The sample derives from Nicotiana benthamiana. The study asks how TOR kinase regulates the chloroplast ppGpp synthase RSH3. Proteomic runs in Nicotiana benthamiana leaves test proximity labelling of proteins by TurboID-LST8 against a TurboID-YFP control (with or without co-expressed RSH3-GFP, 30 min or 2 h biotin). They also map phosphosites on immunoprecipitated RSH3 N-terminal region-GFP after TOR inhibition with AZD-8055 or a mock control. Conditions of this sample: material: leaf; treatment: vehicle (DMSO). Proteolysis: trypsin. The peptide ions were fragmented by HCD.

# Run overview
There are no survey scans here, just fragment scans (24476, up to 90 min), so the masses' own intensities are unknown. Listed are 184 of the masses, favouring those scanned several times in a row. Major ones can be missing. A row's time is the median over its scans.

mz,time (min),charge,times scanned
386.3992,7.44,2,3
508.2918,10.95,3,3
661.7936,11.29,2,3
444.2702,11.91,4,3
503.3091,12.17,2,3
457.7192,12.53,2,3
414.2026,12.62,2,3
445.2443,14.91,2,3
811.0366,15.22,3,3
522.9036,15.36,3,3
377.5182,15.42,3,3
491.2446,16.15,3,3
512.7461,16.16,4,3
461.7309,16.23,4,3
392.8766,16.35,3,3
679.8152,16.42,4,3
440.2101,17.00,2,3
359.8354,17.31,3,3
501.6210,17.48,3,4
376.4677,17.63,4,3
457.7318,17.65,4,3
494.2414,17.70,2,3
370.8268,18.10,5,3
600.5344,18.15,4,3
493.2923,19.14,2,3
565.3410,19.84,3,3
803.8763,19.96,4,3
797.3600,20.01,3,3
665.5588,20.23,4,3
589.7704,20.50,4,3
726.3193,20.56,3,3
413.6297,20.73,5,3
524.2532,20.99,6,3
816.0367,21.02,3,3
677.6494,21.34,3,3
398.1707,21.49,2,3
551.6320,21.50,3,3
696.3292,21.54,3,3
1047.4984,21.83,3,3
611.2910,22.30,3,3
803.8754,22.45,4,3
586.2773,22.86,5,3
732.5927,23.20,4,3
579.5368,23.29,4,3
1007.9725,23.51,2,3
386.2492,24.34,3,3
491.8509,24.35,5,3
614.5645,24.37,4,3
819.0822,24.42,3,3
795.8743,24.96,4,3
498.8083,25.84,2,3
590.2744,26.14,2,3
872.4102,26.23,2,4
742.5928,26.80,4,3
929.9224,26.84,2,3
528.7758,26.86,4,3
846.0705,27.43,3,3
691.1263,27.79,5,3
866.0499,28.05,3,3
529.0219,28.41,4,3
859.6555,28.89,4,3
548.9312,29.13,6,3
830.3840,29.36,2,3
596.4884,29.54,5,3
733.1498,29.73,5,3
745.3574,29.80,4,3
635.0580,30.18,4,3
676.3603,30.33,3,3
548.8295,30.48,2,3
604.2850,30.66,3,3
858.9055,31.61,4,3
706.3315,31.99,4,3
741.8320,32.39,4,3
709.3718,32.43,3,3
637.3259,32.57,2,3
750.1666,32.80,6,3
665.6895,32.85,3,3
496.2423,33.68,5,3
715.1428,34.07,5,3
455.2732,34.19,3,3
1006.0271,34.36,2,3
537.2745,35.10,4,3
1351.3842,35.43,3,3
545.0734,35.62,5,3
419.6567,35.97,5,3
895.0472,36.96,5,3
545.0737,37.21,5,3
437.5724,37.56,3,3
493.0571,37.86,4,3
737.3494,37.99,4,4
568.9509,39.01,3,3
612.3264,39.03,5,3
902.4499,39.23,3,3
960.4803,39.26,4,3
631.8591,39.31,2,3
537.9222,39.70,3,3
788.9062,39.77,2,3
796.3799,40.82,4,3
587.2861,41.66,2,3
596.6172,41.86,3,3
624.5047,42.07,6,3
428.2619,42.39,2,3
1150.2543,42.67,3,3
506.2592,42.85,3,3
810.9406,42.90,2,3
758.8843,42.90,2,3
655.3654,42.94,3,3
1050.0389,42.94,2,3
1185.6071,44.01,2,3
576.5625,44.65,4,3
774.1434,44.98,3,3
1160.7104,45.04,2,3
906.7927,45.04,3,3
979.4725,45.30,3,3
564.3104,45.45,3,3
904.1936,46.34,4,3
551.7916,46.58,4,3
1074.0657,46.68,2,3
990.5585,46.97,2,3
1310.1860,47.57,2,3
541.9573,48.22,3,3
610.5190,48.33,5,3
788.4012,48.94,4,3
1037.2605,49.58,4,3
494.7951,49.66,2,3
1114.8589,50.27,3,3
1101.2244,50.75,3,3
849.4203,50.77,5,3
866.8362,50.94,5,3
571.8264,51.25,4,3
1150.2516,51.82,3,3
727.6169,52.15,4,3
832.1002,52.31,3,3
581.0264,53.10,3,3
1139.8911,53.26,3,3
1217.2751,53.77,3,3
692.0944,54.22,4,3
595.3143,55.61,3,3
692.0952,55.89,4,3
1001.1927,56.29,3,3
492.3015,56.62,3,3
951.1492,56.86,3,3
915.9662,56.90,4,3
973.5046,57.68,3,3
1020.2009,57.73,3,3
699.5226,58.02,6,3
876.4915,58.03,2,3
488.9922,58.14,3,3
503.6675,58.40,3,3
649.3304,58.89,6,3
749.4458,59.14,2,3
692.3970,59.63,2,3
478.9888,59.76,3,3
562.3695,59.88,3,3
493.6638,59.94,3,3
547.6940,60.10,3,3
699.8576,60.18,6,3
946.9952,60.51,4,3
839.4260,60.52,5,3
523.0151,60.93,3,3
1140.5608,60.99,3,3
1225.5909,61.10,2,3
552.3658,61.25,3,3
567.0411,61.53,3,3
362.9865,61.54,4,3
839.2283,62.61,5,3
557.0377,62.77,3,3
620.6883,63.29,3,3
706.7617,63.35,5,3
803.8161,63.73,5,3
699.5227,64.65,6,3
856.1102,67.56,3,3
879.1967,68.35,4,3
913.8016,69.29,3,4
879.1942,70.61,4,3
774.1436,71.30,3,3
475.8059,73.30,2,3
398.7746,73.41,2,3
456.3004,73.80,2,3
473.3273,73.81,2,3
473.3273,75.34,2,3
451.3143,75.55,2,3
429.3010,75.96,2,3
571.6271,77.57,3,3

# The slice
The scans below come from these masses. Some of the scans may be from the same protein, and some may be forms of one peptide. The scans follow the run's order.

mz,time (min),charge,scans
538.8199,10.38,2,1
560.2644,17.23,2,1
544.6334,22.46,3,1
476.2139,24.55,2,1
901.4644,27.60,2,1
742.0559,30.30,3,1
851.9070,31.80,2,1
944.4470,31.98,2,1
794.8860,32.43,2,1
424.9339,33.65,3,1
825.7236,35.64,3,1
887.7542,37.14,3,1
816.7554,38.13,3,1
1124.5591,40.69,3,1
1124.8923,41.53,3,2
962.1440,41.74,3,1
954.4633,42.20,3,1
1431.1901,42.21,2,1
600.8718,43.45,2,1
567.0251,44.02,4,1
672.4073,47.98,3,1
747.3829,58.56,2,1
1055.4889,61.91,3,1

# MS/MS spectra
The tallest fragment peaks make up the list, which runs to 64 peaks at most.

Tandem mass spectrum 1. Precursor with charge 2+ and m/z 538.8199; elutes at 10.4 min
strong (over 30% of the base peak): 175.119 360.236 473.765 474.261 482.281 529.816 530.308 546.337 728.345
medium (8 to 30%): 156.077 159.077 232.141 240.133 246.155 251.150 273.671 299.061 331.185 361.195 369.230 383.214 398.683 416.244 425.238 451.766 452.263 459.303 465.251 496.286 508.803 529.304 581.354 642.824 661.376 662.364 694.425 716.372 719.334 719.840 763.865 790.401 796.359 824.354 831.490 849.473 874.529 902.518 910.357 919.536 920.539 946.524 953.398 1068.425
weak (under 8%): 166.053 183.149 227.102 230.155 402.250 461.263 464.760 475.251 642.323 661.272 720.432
Fragment annotation: 175.119 y1 +R, 246.155 y2 +A, 383.214 y3 +H, 482.281 y4 +V, 581.354 y5 +V, 369.230 y6^2+ +R, 496.286 b4, 694.425 b6 +VV, 831.490 b7 +H, 416.244 b7^2+, 902.518 b8 +A, 451.766 b8^2+, 465.251 y4-NH3, 720.432 y6-NH3, 849.473 y7-NH3, 425.238 y7-NH3^2+, 946.524 y8-NH3, 473.765 y8-NH3^2+, 240.133 b4-NH3^2+, 183.149 a2, 874.529 a8, 529.816 prec-H2O^2+, 530.308 prec-NH3^2+, 227.102 PE internal
Rank 1: IPERVVHAR
Probability correct: 0.99
Source protein: Catalase isozyme 1 (CAT-1, P49319, Nicotiana tabacum)

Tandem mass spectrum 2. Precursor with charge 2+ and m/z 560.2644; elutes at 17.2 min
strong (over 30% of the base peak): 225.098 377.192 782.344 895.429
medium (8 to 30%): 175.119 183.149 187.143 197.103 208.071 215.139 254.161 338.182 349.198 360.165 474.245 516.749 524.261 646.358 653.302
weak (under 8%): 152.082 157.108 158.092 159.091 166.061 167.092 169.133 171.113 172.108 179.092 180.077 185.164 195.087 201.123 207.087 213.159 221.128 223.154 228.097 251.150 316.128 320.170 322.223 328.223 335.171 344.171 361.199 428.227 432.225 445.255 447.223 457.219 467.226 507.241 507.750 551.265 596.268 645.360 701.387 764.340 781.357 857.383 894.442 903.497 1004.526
Fragment annotation: 175.119 y1 +R, 361.199 y2 +W, 524.261 y3 +Y, 653.302 y4 +E, 782.344 y5 +Q[Deamidated], 895.429 y6 +I, 516.749 y7^2+ +H, 225.098 b2 +SH, 338.182 b3 +I, 467.226 b4 +Q[Deamidated], 596.268 b5 +E, 157.108 y1-H2O, 158.092 y1-NH3, 344.171 y2-NH3, 764.340 y5-H2O, 207.087 b2-H2O, 320.170 b3-H2O, 197.103 a2, 551.265 prec-H2O^2+, 223.154 HI-CO internal, 251.150 HI internal, 159.091 imm(W)
Rank 1: SHIQ[Deamidated]EYWR
Probability correct: 0.99
Source protein: a variant or close relative of Catalase isozyme 1 (CAT-1, P49319, Nicotiana tabacum)

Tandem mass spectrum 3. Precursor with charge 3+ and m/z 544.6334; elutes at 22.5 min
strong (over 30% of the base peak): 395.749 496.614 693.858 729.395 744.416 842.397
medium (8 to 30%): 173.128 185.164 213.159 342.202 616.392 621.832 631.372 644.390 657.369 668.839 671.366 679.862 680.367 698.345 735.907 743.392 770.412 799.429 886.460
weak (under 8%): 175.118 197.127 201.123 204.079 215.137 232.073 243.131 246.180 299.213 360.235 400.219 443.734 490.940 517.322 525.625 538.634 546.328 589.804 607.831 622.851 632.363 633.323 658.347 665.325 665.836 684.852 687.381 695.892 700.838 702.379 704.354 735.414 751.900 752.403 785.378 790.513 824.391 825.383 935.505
Fragment annotation: 246.180 y2 +VK, 395.749 y7^2+, 631.372 y11^2+, 695.892 y12^2+ +E, 744.416 y13^2+ +P, 496.614 y13^3+, 525.625 y14^3+ +S, 842.397 b8, 693.858 b13^2+, 743.392 b14^2+ +V, 622.851 y11-NH3^2+, 687.381 y12-NH3^2+, 735.414 y13-H2O^2+, 735.907 y13-NH3^2+, 824.391 b8-H2O, 684.852 b13-H2O^2+, 538.634 prec-H2O^3+, 173.128 SL-CO internal, 201.123 SL internal, 698.345 PESLRD internal
Rank 1: GSPESLRDIRGFAVK
Probability correct: 0.95
Source protein: Catalase isozyme 1 (CAT-1, P49319, Nicotiana tabacum)

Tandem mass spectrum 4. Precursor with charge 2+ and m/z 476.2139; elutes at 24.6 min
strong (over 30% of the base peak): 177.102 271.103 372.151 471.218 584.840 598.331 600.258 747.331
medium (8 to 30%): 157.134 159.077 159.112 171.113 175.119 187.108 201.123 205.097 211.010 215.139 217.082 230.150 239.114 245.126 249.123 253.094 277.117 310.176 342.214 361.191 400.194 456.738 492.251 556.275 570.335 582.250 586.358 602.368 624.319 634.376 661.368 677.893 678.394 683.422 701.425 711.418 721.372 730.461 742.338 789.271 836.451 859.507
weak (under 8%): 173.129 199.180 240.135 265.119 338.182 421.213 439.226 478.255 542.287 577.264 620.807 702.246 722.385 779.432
Fragment annotation: 271.103 y2 +HD, 372.151 y3 +T, 471.218 y4 +V, 600.258 y5 +E, 747.331 y6 +F, 205.097 b2 +GF, 253.094 y2-H2O, 582.250 y5-H2O, 177.102 a2, 338.182 VTH internal
Rank 1: GFFEVTHD
Probability correct: 0.99
Source protein: Catalase isozyme 1 (CAT-1, P49319, Nicotiana tabacum)

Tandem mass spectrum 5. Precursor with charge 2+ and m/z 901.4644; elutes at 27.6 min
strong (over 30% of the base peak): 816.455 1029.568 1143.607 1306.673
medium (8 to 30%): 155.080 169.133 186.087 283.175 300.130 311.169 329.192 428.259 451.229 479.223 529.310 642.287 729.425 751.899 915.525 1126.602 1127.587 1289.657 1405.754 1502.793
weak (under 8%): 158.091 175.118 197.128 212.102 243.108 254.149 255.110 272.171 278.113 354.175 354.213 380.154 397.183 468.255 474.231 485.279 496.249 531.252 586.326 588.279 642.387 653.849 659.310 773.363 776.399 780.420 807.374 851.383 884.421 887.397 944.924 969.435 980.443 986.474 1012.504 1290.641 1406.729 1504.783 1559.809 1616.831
Fragment annotation: 175.118 y1 +R, 272.171 y2 +P, 329.192 y3 +G, 428.259 y4 +V, 529.310 y5 +T, 642.387 y6 +L, 729.425 y7 +S, 816.455 y8 +S, 915.525 y9 +V, 1029.568 y10 +N, 1143.607 y11 +N, 1306.673 y12 +Y, 653.849 y12^2+, 1405.754 y13 +V, 1502.793 y14 +P, 751.899 y14^2+, 1559.809 y15 +G, 780.420 y15^2+, 1616.831 y16 +G, 186.087 b2 +NA, 243.108 b3 +G, 300.130 b4 +G, 397.183 b5 +P, 496.249 b6 +V, 659.310 b7 +Y, 773.363 b8 +N, 887.397 b9 +N, 986.474 b10 +V, 1289.657 y12-NH3, 380.154 b5-NH3, 479.223 b6-NH3, 642.287 b7-NH3, 969.435 b10-NH3, 158.091 a2, 468.255 a6, 155.080 GP internal, 169.133 PV-CO internal, 197.128 PV internal, 212.102 GGP internal, 254.149 GPV internal, 278.113 YN internal, 311.169 GGPV internal, 474.231 PVYN internal, 588.279 PVYNN internal
Rank 1: NAGGPVYNNVSSLTVGPR
Probability correct: 0.99
Source protein: Catalase isozyme 1 (CAT-1, P49319, Nicotiana tabacum)

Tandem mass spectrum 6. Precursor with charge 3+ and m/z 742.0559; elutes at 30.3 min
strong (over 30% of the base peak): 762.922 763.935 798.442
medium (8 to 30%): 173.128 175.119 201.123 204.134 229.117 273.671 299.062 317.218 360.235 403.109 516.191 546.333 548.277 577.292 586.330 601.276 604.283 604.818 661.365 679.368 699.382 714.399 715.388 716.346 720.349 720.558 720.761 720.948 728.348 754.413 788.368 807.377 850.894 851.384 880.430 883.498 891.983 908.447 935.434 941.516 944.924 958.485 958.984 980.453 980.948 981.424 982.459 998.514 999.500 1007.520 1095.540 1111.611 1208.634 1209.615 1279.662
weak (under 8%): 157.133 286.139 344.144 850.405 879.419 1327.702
Fragment annotation: 204.134 y2 +GK, 317.218 y3 +I, 714.399 y14^2+, 762.922 y15^2+ +P, 798.442 y16^2+ +A, 883.498 y18^2+ +GL, 998.514 y20^2+ +DD, 229.117 b2 +LD, 344.144 b3 +D, 516.191 b5 +DG, 754.413 y15-NH3^2+, 201.123 a2, 286.139 DGL internal, 403.109 DDDG internal
Rank 1: LDDDGLAPPGTRVSGEDVIIGK
Probability correct: 0.90
Source protein: DNA-directed RNA polymerase subunit beta (LOC104216839, A0A1U7VTM5, Nicotiana sylvestris)

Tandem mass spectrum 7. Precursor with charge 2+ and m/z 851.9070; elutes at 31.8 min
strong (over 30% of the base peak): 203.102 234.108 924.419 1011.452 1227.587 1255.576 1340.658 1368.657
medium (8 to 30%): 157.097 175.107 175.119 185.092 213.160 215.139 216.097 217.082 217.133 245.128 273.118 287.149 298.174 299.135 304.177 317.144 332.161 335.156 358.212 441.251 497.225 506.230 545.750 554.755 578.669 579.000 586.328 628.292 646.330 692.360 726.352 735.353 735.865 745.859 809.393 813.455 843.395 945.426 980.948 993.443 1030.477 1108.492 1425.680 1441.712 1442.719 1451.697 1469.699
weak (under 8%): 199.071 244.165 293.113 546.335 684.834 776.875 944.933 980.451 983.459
Fragment annotation: 234.108 y2 +TN, 335.156 y3 +T, 692.360 y6 +PFL, 304.177 b2 +FR, 646.330 b6, 809.393 b7 +Y, 924.419 b8 +D, 1011.452 b9 +S, 506.230 b9^2+, 554.755 b10^2+ +P, 1255.576 b11 +F, 628.292 b11^2+, 1368.657 b12 +L, 684.834 b12^2+, 1469.699 b13 +T, 735.353 b13^2+, 216.097 y2-H2O, 217.082 y2-NH3, 317.144 y3-H2O, 287.149 b2-NH3, 993.443 b9-H2O, 497.225 b9-H2O^2+, 545.750 b10-H2O^2+, 1451.697 b13-H2O, 726.352 b13-H2O^2+, 776.875 b14-H2O^2+, 983.459 a9, 1340.658 a12, 1441.712 a13, 843.395 prec-NH3^2+, 157.097 PS-CO internal, 175.107 TT-CO internal, 185.092 PS internal, 203.102 TT internal, 215.139 LT internal, 217.133 PF-CO internal, 245.128 PF internal, 332.161 SPF internal, 358.212 PFL internal, 1442.719 a13 iso1
Rank 1: FRPSSAYDSPFLTTN
Probability correct: 0.99
Source protein: Catalase isozyme 1 (CAT-1, P49319, Nicotiana tabacum)

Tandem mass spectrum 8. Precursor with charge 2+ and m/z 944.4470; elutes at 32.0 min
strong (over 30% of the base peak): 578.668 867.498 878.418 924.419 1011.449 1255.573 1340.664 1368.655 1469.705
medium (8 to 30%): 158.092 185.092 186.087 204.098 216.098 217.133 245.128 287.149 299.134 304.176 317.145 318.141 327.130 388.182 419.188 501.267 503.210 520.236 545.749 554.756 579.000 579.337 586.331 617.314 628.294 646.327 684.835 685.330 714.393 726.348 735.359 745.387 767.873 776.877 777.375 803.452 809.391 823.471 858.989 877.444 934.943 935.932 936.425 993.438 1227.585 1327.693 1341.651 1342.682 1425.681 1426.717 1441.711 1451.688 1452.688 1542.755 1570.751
Against scan 7, the neutral mass is about 185.08 Da heavier. The peaks in common include that scan's b9, b10^2+, b11, b11^2+, b12, b12^2+, b13 and b13^2+. Moved by the same mass: scan 7's y2 to 419.188 (y5 here), y3 to 520.236 (y6 here), y6 to 877.444 (y9 here).
Fragment annotation: 204.098 y3 +AGG, 318.141 y4 +N, 419.188 y5 +T, 520.236 y6 +T, 877.444 y9 +PFL, 304.176 b2 +FR, 646.327 b6, 809.391 b7 +Y, 924.419 b8 +D, 1011.449 b9 +S, 554.756 b10^2+ +P, 1255.573 b11 +F, 628.294 b11^2+, 1368.655 b12 +L, 684.835 b12^2+, 1469.705 b13 +T, 735.359 b13^2+, 1570.751 b14 +T, 878.418 b16^2+ +NA, 186.087 y3-H2O, 503.210 y6-NH3, 287.149 b2-NH3, 993.438 b9-H2O, 545.749 b10-H2O^2+, 1451.688 b13-H2O, 1452.688 b13-NH3, 726.348 b13-H2O^2+, 776.877 b14-H2O^2+, 1227.585 a11, 1340.664 a12, 1441.711 a13, 1542.755 a14, 935.932 prec-NH3^2+, 185.092 PS internal, 216.098 TN internal, 217.133 PF-CO internal, 245.128 PF internal, 299.134 TTN-H2O internal, 317.145 TTN internal, 388.182 TTNA internal, 777.375 b14-H2O^2+ iso1
Rank 1: FRPSSAYDSPFLTTNAGG
Probability correct: 0.99
Source protein: Catalase isozyme 1 (CAT-1, P49319, Nicotiana tabacum)

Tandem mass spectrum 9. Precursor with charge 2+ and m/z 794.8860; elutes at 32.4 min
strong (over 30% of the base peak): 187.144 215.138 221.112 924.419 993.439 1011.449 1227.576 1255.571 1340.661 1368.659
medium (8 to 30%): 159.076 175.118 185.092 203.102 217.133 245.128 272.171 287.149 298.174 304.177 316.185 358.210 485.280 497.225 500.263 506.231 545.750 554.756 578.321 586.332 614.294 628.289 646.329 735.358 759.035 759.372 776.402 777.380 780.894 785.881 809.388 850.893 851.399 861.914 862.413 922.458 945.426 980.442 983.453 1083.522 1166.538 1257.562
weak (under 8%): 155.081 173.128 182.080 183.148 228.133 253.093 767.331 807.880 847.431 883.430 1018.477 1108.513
Relative to scan 7, this peptide measures about 114.04 Da lighter. Recurring here: that scan's b8, b9, b9^2+, b10^2+, b11, b11^2+, b12 and b13^2+. Moved by the same mass: scan 7's y3 to 221.112 (y2 here), y6 to 578.321 (y5 here).
Fragment annotation: 221.112 y2 +TT, 578.321 y5 +PFL, 304.177 b2 +FR, 646.329 b6, 809.388 b7 +Y, 924.419 b8 +D, 1011.449 b9 +S, 506.231 b9^2+, 1108.513 b10 +P, 554.756 b10^2+, 1255.571 b11 +F, 628.289 b11^2+, 1368.659 b12 +L, 735.358 b13^2+ +T, 203.102 y2-H2O, 316.185 y3-H2O, 287.149 b2-NH3, 993.439 b9-H2O, 497.225 b9-H2O^2+, 545.750 b10-H2O^2+, 983.453 a9, 1227.576 a11, 1340.661 a12, 785.881 prec-H2O^2+, 159.076 SA internal, 185.092 PS internal, 187.144 LT-CO internal, 215.138 LT internal, 217.133 PF-CO internal, 245.128 PF internal, 358.210 PFL internal
Rank 1: FRPSSAYDSPFLTT
Probability correct: 0.99
Source protein: Catalase isozyme 1 (CAT-1, P49319, Nicotiana tabacum)

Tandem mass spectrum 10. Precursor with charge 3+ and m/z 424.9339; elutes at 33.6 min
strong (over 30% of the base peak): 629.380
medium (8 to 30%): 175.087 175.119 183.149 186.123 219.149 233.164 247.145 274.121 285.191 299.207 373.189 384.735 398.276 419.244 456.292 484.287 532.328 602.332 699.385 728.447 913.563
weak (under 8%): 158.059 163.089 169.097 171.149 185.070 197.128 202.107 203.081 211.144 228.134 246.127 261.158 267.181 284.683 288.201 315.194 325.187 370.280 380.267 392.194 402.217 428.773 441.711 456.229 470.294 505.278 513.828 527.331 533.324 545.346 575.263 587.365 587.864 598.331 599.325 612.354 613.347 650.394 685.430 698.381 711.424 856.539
Fragment annotation: 175.119 y1 +R, 288.201 y2 +L, 419.244 y3 +M, 532.328 y4 +I, 629.380 y5 +P, 315.194 y5^2+, 728.447 y6 +V, 856.539 y7 +K, 428.773 y7^2+, 913.563 y8 +G, 513.828 y9^2+ +I, 587.365 y10^2+ +F, 247.145 b2 +VF, 545.346 b5 +IGK, 402.217 y3-NH3, 612.354 y5-NH3, 711.424 y6-NH3, 527.331 b5-H2O, 484.287 b9-H2O^2+, 219.149 a2, 183.149 PI-CO internal, 186.123 GK internal, 197.128 VP internal, 211.144 PI internal, 233.164 FI-CO internal, 261.158 FI internal, 285.191 GKV internal, 299.207 IGK internal, 398.276 IGKV internal, 587.864 y10^2+ iso1
Rank 1: VFIGKVPIMLR
Probability correct: 0.99
Source protein: DNA-directed RNA polymerase subunit beta (LOC104216839, A0A1U7VTM5, Nicotiana sylvestris)

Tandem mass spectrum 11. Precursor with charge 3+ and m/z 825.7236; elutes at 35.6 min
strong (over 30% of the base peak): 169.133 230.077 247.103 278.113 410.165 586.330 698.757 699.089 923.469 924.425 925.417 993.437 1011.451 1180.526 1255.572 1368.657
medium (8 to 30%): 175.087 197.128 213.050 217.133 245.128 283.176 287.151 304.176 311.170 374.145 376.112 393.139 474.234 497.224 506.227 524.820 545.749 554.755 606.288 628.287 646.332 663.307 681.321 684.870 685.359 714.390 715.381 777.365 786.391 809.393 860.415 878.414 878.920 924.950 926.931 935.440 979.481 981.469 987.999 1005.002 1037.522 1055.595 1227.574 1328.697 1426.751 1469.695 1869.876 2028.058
Against scan 8, this peptide measures about 587.27 Da heavier. The peaks in common include that scan's b8, b9, b10^2+, b11, b11^2+, b12, b13 and b16^2+.
Fragment annotation: 247.103 y2 +NN, 410.165 y3 +Y, 606.288 y5 +PV, 663.307 y6 +G, 304.176 b2 +FR, 646.332 b6, 809.393 b7 +Y, 924.425 b8 +D, 1011.451 b9 +S, 506.227 b9^2+, 554.755 b10^2+ +P, 1255.572 b11 +F, 628.287 b11^2+, 1368.657 b12 +L, 1469.695 b13 +T, 878.414 b16^2+ +TNA, 1869.876 b18 +GG, 935.440 b18^2+, 230.077 y2-NH3, 393.139 y3-NH3, 287.151 b2-NH3, 993.437 b9-H2O, 497.224 b9-H2O^2+, 545.749 b10-H2O^2+, 777.365 b14-NH3^2+, 926.931 b18-NH3^2+, 1227.574 a11, 169.133 PV-CO internal, 197.128 PV internal, 217.133 PF-CO internal, 245.128 PF internal, 278.113 YN internal, 311.170 GGPV internal, 474.234 PVYN internal, 878.920 b16^2+ iso1
Rank 1: FRPSSAYDSPFLTTNAGGPVYNN
Probability correct: 0.99
Source protein: Catalase isozyme 1 (CAT-1, P49319, Nicotiana tabacum)

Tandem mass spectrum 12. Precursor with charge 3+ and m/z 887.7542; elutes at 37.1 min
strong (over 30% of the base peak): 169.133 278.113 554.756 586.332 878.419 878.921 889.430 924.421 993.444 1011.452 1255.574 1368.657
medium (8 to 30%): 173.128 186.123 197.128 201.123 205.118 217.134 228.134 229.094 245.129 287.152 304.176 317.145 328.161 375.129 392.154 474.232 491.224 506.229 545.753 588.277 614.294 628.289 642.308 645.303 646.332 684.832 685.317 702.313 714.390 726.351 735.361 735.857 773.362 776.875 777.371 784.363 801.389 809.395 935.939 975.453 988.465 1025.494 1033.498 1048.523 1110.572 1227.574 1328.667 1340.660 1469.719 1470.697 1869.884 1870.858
Relative to scan 11, the neutral mass is about 186.09 Da heavier. The peaks in common include that scan's b9, b9^2+, b10^2+, b11, b11^2+, b12, b16^2+ and b18.
Fragment annotation: 205.118 y2 +VS, 304.176 b2 +FR, 646.332 b6, 809.395 b7 +Y, 924.421 b8 +D, 1011.452 b9 +S, 506.229 b9^2+, 554.756 b10^2+ +P, 1255.574 b11 +F, 628.289 b11^2+, 1368.657 b12 +L, 684.832 b12^2+, 735.361 b13^2+ +T, 878.419 b16^2+ +TNA, 1869.884 b18 +GG, 1033.498 b20^2+ +PV, 287.152 b2-NH3, 993.444 b9-H2O, 545.753 b10-H2O^2+, 726.351 b13-H2O^2+, 776.875 b14-H2O^2+, 777.371 b14-NH3^2+, 975.453 b19-NH3^2+, 1227.574 a11, 1340.660 a12, 169.133 PV-CO internal, 197.128 PV internal, 217.134 PF-CO internal, 229.094 NN internal, 245.129 PF internal, 278.113 YN internal, 317.145 TTN internal, 328.161 NNV internal, 392.154 YNN internal, 474.232 PVYN internal, 491.224 VYNN internal, 588.277 PVYNN internal, 735.857 b13^2+ iso1, 878.921 b16^2+ iso1
Rank 1: FRPSSAYDSPFLTTNAGGPVYNNVS
Probability correct: 0.99
Source protein: Catalase isozyme 1 (CAT-1, P49319, Nicotiana tabacum)

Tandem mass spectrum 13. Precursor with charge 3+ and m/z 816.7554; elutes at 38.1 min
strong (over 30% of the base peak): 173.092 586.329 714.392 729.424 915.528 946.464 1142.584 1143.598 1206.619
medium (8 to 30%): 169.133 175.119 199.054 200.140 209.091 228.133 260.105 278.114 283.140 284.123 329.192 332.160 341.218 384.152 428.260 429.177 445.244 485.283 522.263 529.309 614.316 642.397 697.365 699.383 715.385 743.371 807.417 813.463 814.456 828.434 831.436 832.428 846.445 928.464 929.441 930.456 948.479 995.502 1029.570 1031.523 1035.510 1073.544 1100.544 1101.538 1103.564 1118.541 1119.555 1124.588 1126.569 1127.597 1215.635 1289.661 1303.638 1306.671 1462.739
Against scan 5, this peptide measures about 646.33 Da heavier. Shared peaks include that scan's y4, y5, y6, y7, y9, y10, y11 and y12. Moved by the same mass: that scan's b2 to 832.428 (b8 here), b4 to 946.464 (b10 here), b6 to 1142.584 (b12 here).
Fragment annotation: 175.119 y1 +R, 329.192 y3 +GP, 428.260 y4 +V, 529.309 y5 +T, 642.397 y6 +L, 729.424 y7 +S, 915.528 y9 +VS, 1029.570 y10 +N, 1143.598 y11 +N, 1306.671 y12 +Y, 332.160 b3 +SPF, 445.244 b4 +L, 832.428 b8, 946.464 b10 +GG, 1142.584 b12 +PV, 1289.661 y12-NH3, 743.371 b7-H2O, 929.441 b10-NH3, 283.140 AGGP internal
Rank 1: SPFLTTNAGGPVYNNVSSLTVGPR
Probability correct: 0.99
Source protein: Catalase isozyme 1 (CAT-1, P49319, Nicotiana tabacum)

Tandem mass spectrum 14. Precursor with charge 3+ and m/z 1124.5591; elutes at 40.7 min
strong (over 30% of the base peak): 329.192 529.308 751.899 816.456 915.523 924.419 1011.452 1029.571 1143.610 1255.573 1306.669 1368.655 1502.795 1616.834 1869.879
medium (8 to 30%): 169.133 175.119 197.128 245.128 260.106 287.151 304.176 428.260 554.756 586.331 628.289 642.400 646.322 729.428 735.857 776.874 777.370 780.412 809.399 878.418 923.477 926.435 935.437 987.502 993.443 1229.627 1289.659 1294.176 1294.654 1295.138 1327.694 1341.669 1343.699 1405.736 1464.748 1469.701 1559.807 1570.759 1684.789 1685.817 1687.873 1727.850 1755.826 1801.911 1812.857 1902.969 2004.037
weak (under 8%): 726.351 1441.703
Relative to scan 12, this peptide measures about 710.41 Da heavier. The peaks in common include that scan's b8, b9, b10^2+, b11, b11^2+, b12, b16^2+ and b18. Shifted by that mass: that scan's y2 to 915.523 (y9 here).
Fragment annotation: 175.119 y1 +R, 329.192 y3 +GP, 428.260 y4 +V, 529.308 y5 +T, 642.400 y6 +L, 729.428 y7 +S, 816.456 y8 +S, 915.523 y9 +V, 1029.571 y10 +N, 1143.610 y11 +N, 1306.669 y12 +Y, 1405.736 y13 +V, 1502.795 y14 +P, 751.899 y14^2+, 1559.807 y15 +G, 780.412 y15^2+, 1616.834 y16 +G, 1687.873 y17 +A, 1801.911 y18 +N, 1902.969 y19 +T, 304.176 b2 +FR, 646.322 b6, 809.399 b7 +Y, 924.419 b8 +D, 1011.452 b9 +S, 554.756 b10^2+ +P, 1255.573 b11 +F, 628.289 b11^2+, 1368.655 b12 +L, 1469.701 b13 +T, 1570.759 b14 +T, 1684.789 b15 +N, 1755.826 b16 +A, 878.418 b16^2+, 1812.857 b17 +G, 1869.879 b18 +G, 935.437 b18^2+, 1289.659 y12-NH3, 287.151 b2-NH3, 993.443 b9-H2O, 726.351 b13-H2O^2+, 776.874 b14-H2O^2+, 777.370 b14-NH3^2+, 926.435 b18-H2O^2+, 1441.703 a13, 169.133 PV-CO internal, 197.128 PV internal, 245.128 PF internal
Rank 1: FRPSSAYDSPFLTTNAGGPVYNNVSSLTVGPR
Probability correct: 0.99
Source protein: Catalase isozyme 1 (CAT-1, P49319, Nicotiana tabacum)

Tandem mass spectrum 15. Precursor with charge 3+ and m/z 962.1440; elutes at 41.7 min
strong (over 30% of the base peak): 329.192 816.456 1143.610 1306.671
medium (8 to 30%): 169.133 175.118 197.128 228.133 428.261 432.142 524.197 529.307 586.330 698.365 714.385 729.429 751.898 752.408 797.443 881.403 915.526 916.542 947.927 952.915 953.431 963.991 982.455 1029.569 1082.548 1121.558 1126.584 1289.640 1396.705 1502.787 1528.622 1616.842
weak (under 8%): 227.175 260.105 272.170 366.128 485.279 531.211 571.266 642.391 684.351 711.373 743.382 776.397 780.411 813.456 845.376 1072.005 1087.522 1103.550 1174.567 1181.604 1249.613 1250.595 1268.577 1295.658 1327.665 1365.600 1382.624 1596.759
Against scan 13, this peptide measures about 436.17 Da heavier. Shared peaks include that scan's y4, y5, y6, y7, y9, y10, y11 and y12. Shifted by that mass: that scan's b4 to 881.403 (b8 here), b8 to 1268.577 (b12 here), b10 to 1382.624 (b14 here).
Fragment annotation: 175.118 y1 +R, 272.170 y2 +P, 329.192 y3 +G, 428.261 y4 +V, 529.307 y5 +T, 642.391 y6 +L, 729.429 y7 +S, 816.456 y8 +S, 915.526 y9 +V, 1029.569 y10 +N, 1143.610 y11 +N, 1306.671 y12 +Y, 1502.787 y14 +PV, 751.898 y14^2+, 780.411 y15^2+ +G, 1616.842 y16 +G, 524.197 b5, 881.403 b8 +PFL, 982.455 b9 +T, 1268.577 b12 +TNA, 1382.624 b14 +GG, 1126.584 y11-NH3, 1289.640 y12-NH3, 743.382 y14-NH3^2+, 1365.600 b14-NH3, 169.133 PV-CO internal, 197.128 PV internal, 366.128 YDS internal
Rank 1: SAYDSPFLTTNAGGPVYNNVSSLTVGPR
Probability correct: 0.99
Source protein: Catalase isozyme 1 (CAT-1, P49319, Nicotiana tabacum)

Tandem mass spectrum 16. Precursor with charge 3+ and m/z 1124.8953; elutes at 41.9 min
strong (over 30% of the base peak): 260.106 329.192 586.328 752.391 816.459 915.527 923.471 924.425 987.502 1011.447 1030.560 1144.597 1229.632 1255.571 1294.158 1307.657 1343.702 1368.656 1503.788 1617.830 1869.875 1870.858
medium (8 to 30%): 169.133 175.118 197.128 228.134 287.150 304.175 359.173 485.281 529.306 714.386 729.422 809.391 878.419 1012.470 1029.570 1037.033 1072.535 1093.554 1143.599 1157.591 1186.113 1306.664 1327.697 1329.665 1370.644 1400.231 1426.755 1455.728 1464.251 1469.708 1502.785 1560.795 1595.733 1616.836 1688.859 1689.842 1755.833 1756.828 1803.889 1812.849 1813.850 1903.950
Compared with scan 14, this peptide measures about 1.01 Da heavier. Shared peaks include scan 14's b18, y1, y3, y5, y7, y8, y9 and y10. Shifted by that mass, divided by the ion's charge: that scan's y11 to 1144.597, y12 to 1307.657, y14 to 1503.788, y14^2+ to 752.391, y15 to 1560.795.
Fragment annotation: 175.118 y1 +R, 329.192 y3 +GP, 529.306 y5 +TV, 729.422 y7 +SL, 816.459 y8 +S, 915.527 y9 +V, 1029.570 y10 +N, 1144.597 y11 +N[Deamidated], 1307.657 y12 +Y, 1503.788 y14 +PV, 752.391 y14^2+, 1560.795 y15 +G, 1617.830 y16 +G, 1688.859 y17 +A, 1903.950 y19 +TN, 304.175 b2 +FR, 809.391 b7, 924.425 b8 +D, 1011.447 b9 +S, 1255.571 b11 +PF, 1368.656 b12 +L, 1469.708 b13 +T, 1755.833 b16 +TNA, 878.419 b16^2+, 1812.849 b17 +G, 1869.875 b18 +G, 287.150 b2-NH3, 169.133 PV-CO internal, 197.128 PV internal, 1756.828 b16 iso1, 1813.850 b17 iso1
Rank 1: FRPSSAYDSPFLTTNAGGPVYN[Deamidated]NVSSLTVGPR
Probability correct: 0.65
Competing matches: FRPSSAYDSPFLTTNAGGPVYNN[Deamidated]VSSLTVGPR (0.30)
Localization is not certain.
Source protein: Catalase isozyme 1 (CAT-1, P49319, Nicotiana tabacum)

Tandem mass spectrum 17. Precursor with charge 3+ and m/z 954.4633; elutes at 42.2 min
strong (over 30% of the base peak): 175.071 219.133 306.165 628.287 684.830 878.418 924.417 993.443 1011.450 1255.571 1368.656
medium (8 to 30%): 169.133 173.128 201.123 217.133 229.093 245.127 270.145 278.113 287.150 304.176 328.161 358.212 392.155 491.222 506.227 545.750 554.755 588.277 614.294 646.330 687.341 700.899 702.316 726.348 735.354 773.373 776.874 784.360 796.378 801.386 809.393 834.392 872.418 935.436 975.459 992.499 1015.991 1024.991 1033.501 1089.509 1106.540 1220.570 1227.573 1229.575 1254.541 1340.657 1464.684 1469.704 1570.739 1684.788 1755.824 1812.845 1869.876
Against scan 12, the neutral mass is about 200.13 Da heavier. Shared peaks include scan 12's b11, b11^2+, b12, b12^2+, b13^2+, b16^2+, b18 and b20^2+.
Fragment annotation: 219.133 y2 +SL, 306.165 y3 +S, 796.378 y7, 992.499 y9 +PV, 1106.540 y11 +GG, 304.176 b2 +FR, 646.330 b6, 809.393 b7 +Y, 924.417 b8 +D, 1011.450 b9 +S, 506.227 b9^2+, 554.755 b10^2+ +P, 1255.571 b11 +F, 628.287 b11^2+, 1368.656 b12 +L, 684.830 b12^2+, 1469.704 b13 +T, 735.354 b13^2+, 1570.739 b14 +T, 1684.788 b15 +N, 1755.824 b16 +A, 878.418 b16^2+, 1812.845 b17 +G, 1869.876 b18 +G, 935.436 b18^2+, 1033.501 b20^2+ +PV, 201.123 y2-H2O, 1089.509 y11-NH3, 287.150 b2-NH3, 993.443 b9-H2O, 545.750 b10-H2O^2+, 726.348 b13-H2O^2+, 776.874 b14-H2O^2+, 834.392 b15-NH3^2+, 1024.991 b20-NH3^2+, 1220.570 b23-NH3^2+, 1227.573 a11, 1340.657 a12, 175.071 SS internal, 217.133 PF-CO internal, 229.093 NN internal, 245.127 PF internal, 278.113 YN internal, 328.161 NNV internal, 358.212 PFL internal, 392.155 YNN internal, 491.222 VYNN internal, 588.277 PVYNN internal, 687.341 PVYNNV internal
Rank 1: FRPSSAYDSPFLTTNAGGPVYNNVSSL
Probability correct: 0.99
Source protein: Catalase isozyme 1 (CAT-1, P49319, Nicotiana tabacum)

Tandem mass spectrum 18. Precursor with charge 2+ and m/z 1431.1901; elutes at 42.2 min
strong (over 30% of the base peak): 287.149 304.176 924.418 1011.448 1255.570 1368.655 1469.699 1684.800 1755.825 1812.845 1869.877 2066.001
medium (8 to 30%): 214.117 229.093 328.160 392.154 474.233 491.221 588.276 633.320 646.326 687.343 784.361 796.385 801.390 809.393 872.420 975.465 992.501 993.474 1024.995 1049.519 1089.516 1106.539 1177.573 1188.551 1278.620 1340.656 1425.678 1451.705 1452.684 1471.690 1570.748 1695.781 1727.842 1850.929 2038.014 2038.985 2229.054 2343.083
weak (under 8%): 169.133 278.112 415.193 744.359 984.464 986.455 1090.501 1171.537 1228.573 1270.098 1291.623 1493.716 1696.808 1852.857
Same neutral mass as scan 17, at another charge and at about the same time. The peaks in common include scan 17's b14, b15, b16, b17, b18, y7, y9 and y11.
Fragment annotation: 633.320 y6, 796.385 y7 +Y, 992.501 y9 +PV, 1049.519 y10 +G, 1106.539 y11 +G, 1177.573 y12 +A, 1291.623 y13 +N, 1493.716 y15 +TT, 1850.929 y18 +PFL, 304.176 b2 +FR, 646.326 b6, 809.393 b7 +Y, 924.418 b8 +D, 1011.448 b9 +S, 1255.570 b11 +PF, 1368.655 b12 +L, 1469.699 b13 +T, 1570.748 b14 +T, 1684.800 b15 +N, 1755.825 b16 +A, 1812.845 b17 +G, 1869.877 b18 +G, 2066.001 b20 +PV, 2229.054 b21 +Y, 2343.083 b22 +N, 1278.620 b24^2+ +NV, 975.465 y9-NH3, 1089.516 y11-NH3, 287.149 b2-NH3, 1090.501 b10-H2O, 1451.705 b13-H2O, 1452.684 b13-NH3, 1852.857 b18-NH3, 1024.995 b20-NH3^2+, 1270.098 b24-NH3^2+, 1340.656 a12, 1727.842 a16, 214.117 NV internal, 229.093 NN internal, 278.112 YN internal, 328.160 NNV internal, 392.154 YNN internal, 415.193 NNVS internal, 474.233 PVYN internal, 491.221 VYNN internal, 588.276 PVYNN internal, 687.343 PVYNNV internal
Rank 1: FRPSSAYDSPFLTTNAGGPVYNNVSSL
Probability correct: 0.99
Source protein: Catalase isozyme 1 (CAT-1, P49319, Nicotiana tabacum)

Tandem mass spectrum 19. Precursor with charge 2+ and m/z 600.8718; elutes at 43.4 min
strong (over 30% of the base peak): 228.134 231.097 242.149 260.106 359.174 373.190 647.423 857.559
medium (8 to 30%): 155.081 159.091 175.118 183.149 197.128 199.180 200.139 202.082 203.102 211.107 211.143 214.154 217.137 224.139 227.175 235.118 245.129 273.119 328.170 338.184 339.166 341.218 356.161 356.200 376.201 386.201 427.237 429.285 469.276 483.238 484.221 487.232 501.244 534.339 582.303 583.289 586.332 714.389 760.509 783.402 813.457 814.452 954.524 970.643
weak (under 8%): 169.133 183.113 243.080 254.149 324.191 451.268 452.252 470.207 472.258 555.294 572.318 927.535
Fragment annotation: 175.118 y1 +R, 534.339 y4 +IVF, 647.423 y5 +I, 760.509 y6 +I, 857.559 y7 +P, 429.285 y7^2+, 970.643 y8 +I, 231.097 b2 +TE, 203.102 a2
Rank 1: TEIPIIIVFR
Probability correct: 0.99
Source protein: DNA-directed RNA polymerase subunit beta (LOC104216839, A0A1U7VTM5, Nicotiana sylvestris)

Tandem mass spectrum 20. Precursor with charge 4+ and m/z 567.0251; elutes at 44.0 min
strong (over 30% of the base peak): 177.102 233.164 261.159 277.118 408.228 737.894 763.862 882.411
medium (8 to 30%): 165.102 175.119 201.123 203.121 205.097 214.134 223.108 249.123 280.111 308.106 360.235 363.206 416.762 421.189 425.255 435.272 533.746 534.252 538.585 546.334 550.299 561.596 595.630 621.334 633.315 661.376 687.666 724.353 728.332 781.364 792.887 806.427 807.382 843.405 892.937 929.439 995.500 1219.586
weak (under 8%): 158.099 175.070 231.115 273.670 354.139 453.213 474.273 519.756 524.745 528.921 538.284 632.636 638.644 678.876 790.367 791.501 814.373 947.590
Fragment annotation: 175.119 y1 +R, 435.272 y3 +FL, 550.299 y4 +D, 621.334 y5 +A, 781.364 y6 +C[Carbamidomethyl], 882.411 y7 +T, 995.500 y8 +L, 1219.586 y10 +SH, 724.353 y12^2+ +DI, 792.887 y13^2+ +H, 528.921 y13^3+, 843.405 y14^2+ +T, 892.937 y15^2+ +V, 595.630 y15^3+, 638.644 y16^3+ +E, 687.666 y17^3+ +F, 205.097 b2 +GF, 177.102 a2, 354.139 THD internal
Rank 1: GFFEVTHDISHLTC[Carbamidomethyl]ADFLR
Probability correct: 0.99
Source protein: Catalase isozyme 1 (CAT-1, P49319, Nicotiana tabacum)

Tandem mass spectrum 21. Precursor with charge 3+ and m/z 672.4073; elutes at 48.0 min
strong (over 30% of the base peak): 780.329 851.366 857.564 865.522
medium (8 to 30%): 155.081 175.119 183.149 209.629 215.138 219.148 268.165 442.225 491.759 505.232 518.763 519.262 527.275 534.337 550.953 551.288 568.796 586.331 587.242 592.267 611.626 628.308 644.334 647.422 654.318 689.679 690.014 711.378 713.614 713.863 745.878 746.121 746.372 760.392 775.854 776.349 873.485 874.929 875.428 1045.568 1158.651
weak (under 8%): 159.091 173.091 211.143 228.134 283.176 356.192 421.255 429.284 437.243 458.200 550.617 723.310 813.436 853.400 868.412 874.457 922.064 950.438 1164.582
Relative to scan 19, the neutral mass is about 814.47 Da heavier. Recurring here: that scan's y1, y4, y5, y7 and y7^2+. Shifted by that mass: scan 19's b2 to 1045.568 (b9 here).
Fragment annotation: 175.119 y1 +R, 421.255 y3 +VF, 534.337 y4 +I, 647.422 y5 +I, 857.564 y7 +PI, 429.284 y7^2+, 865.522 y14^2+, 922.064 y15^2+ +L, 173.091 b2 +AT, 1045.568 b9, 1158.651 b10 +I, 155.081 b2-H2O, 268.165 b3-H2O
Rank 1: ATLPYIRTEIPIIIVFR
Probability correct: 0.99
Source protein: DNA-directed RNA polymerase subunit beta (LOC104216839, A0A1U7VTM5, Nicotiana sylvestris)

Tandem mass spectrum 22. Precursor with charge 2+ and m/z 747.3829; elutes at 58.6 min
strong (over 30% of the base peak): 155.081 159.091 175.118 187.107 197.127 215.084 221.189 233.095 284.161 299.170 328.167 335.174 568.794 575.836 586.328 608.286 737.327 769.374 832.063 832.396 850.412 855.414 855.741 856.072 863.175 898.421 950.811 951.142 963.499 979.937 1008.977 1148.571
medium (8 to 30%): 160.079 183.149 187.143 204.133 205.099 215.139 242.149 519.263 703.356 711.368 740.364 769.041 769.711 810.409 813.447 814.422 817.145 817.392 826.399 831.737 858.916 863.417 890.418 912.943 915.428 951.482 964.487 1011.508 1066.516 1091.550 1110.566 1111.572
Fragment annotation: 204.133 y2 +GK, 335.174 y3 +M, 608.286 y5 +C[Carbamidomethyl]I, 737.327 y6 +E, 850.412 y7 +I, 963.499 y8 +L, 1091.550 y9 +Q, 1148.571 y10 +G, 233.095 b2 +MT, 187.107 y2-NH3, 832.396 y7-H2O, 215.084 b2-H2O, 328.167 b3-H2O, 205.099 a2, 299.170 IGQ internal
Rank 1: MTIGQLIEC[Carbamidomethyl]IMGK
Probability correct: 0.99
Source protein: DNA-directed RNA polymerase subunit beta (LOC104216839, A0A1U7VTM5, Nicotiana sylvestris)

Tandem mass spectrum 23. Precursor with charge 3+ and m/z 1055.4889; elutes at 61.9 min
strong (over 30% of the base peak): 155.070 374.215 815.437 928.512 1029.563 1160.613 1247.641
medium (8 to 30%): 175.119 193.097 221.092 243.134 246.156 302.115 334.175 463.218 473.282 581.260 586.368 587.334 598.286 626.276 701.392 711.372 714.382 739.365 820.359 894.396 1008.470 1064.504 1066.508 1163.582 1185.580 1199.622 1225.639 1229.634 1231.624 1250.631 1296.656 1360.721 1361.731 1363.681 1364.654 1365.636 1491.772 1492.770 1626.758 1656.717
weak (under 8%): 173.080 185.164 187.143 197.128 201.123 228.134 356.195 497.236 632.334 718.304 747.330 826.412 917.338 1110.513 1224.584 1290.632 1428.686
Fragment annotation: 175.119 y1 +R, 246.156 y2 +A, 374.215 y3 +Q, 473.282 y4 +V, 586.368 y5 +L, 701.392 y6 +D, 815.437 y7 +N, 928.512 y8 +I, 1029.563 y9 +T, 1160.613 y10 +M, 1247.641 y11 +S, 1360.721 y12 +I, 1491.772 y13 +M, 221.092 b2 +GY, 334.175 b3 +I, 463.218 b4 +E, 626.276 b5 +Y, 739.365 b6 +I, 1229.634 y11-H2O, 193.097 a2, 598.286 a5, 711.372 a6, 201.123 IS internal, 228.134 IN internal, 243.134 IE internal, 1361.731 y12 iso1, 1492.770 y13 iso1
Rank 1: GYIEYIDTEEEETTMISMTINDLVQAR
Probability correct: 0.99
Source protein: DNA-directed RNA polymerase subunit beta (LOC104216839, A0A1U7VTM5, Nicotiana sylvestris)

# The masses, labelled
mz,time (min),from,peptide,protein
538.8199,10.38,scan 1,IPERVVHAR,CAT-1
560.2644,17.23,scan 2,SHIQ[Deamidated]EYWR,a variant or close relative of CAT-1
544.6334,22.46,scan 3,GSPESLRDIRGFAVK,CAT-1
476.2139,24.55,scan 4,GFFEVTHD,CAT-1
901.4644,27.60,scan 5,NAGGPVYNNVSSLTVGPR,CAT-1
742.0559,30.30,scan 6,LDDDGLAPPGTRVSGEDVIIGK,DNA-directed RNA polymerase subunit beta (A0A1U7VTM5)
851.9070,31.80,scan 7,FRPSSAYDSPFLTTN,CAT-1
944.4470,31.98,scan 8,FRPSSAYDSPFLTTNAGG,CAT-1
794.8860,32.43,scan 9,FRPSSAYDSPFLTT,CAT-1
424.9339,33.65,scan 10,VFIGKVPIMLR,DNA-directed RNA polymerase subunit beta (A0A1U7VTM5)
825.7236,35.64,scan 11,FRPSSAYDSPFLTTNAGGPVYNN,CAT-1
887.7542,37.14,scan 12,FRPSSAYDSPFLTTNAGGPVYNNVS,CAT-1
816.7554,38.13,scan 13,SPFLTTNAGGPVYNNVSSLTVGPR,CAT-1
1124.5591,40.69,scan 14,FRPSSAYDSPFLTTNAGGPVYNNVSSLTVGPR,CAT-1
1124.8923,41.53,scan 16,FRPSSAYDSPFLTTNAGGPVYN[Deamidated]NVSSLTVGPR (site uncertain),CAT-1
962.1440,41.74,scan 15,SAYDSPFLTTNAGGPVYNNVSSLTVGPR,CAT-1
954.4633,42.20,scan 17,FRPSSAYDSPFLTTNAGGPVYNNVSSL,CAT-1
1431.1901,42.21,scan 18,FRPSSAYDSPFLTTNAGGPVYNNVSSL,CAT-1
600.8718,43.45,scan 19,TEIPIIIVFR,DNA-directed RNA polymerase subunit beta (A0A1U7VTM5)
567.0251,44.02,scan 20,GFFEVTHDISHLTC[Carbamidomethyl]ADFLR,CAT-1
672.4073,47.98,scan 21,ATLPYIRTEIPIIIVFR,DNA-directed RNA polymerase subunit beta (A0A1U7VTM5)
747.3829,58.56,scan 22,MTIGQLIEC[Carbamidomethyl]IMGK,DNA-directed RNA polymerase subunit beta (A0A1U7VTM5)
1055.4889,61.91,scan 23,GYIEYIDTEEEETTMISMTINDLVQAR,DNA-directed RNA polymerase subunit beta (A0A1U7VTM5)

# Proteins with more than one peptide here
- Scans 1, 2, 3, 4, 5, 7, 8, 9, 11, 12, 13, 14, 15, 16, 17, 18 and 20: 15 peptides of Catalase isozyme 1 (CAT-1, P49319, Nicotiana tabacum) or of its close relatives.
- Scans 6, 10, 19, 21, 22 and 23: 6 peptides of DNA-directed RNA polymerase subunit beta (LOC104216839, A0A1U7VTM5, Nicotiana sylvestris). These scans cover residues 152-162, 262-278, 663-689, 855-876 and 981-993 of its 1191 residues.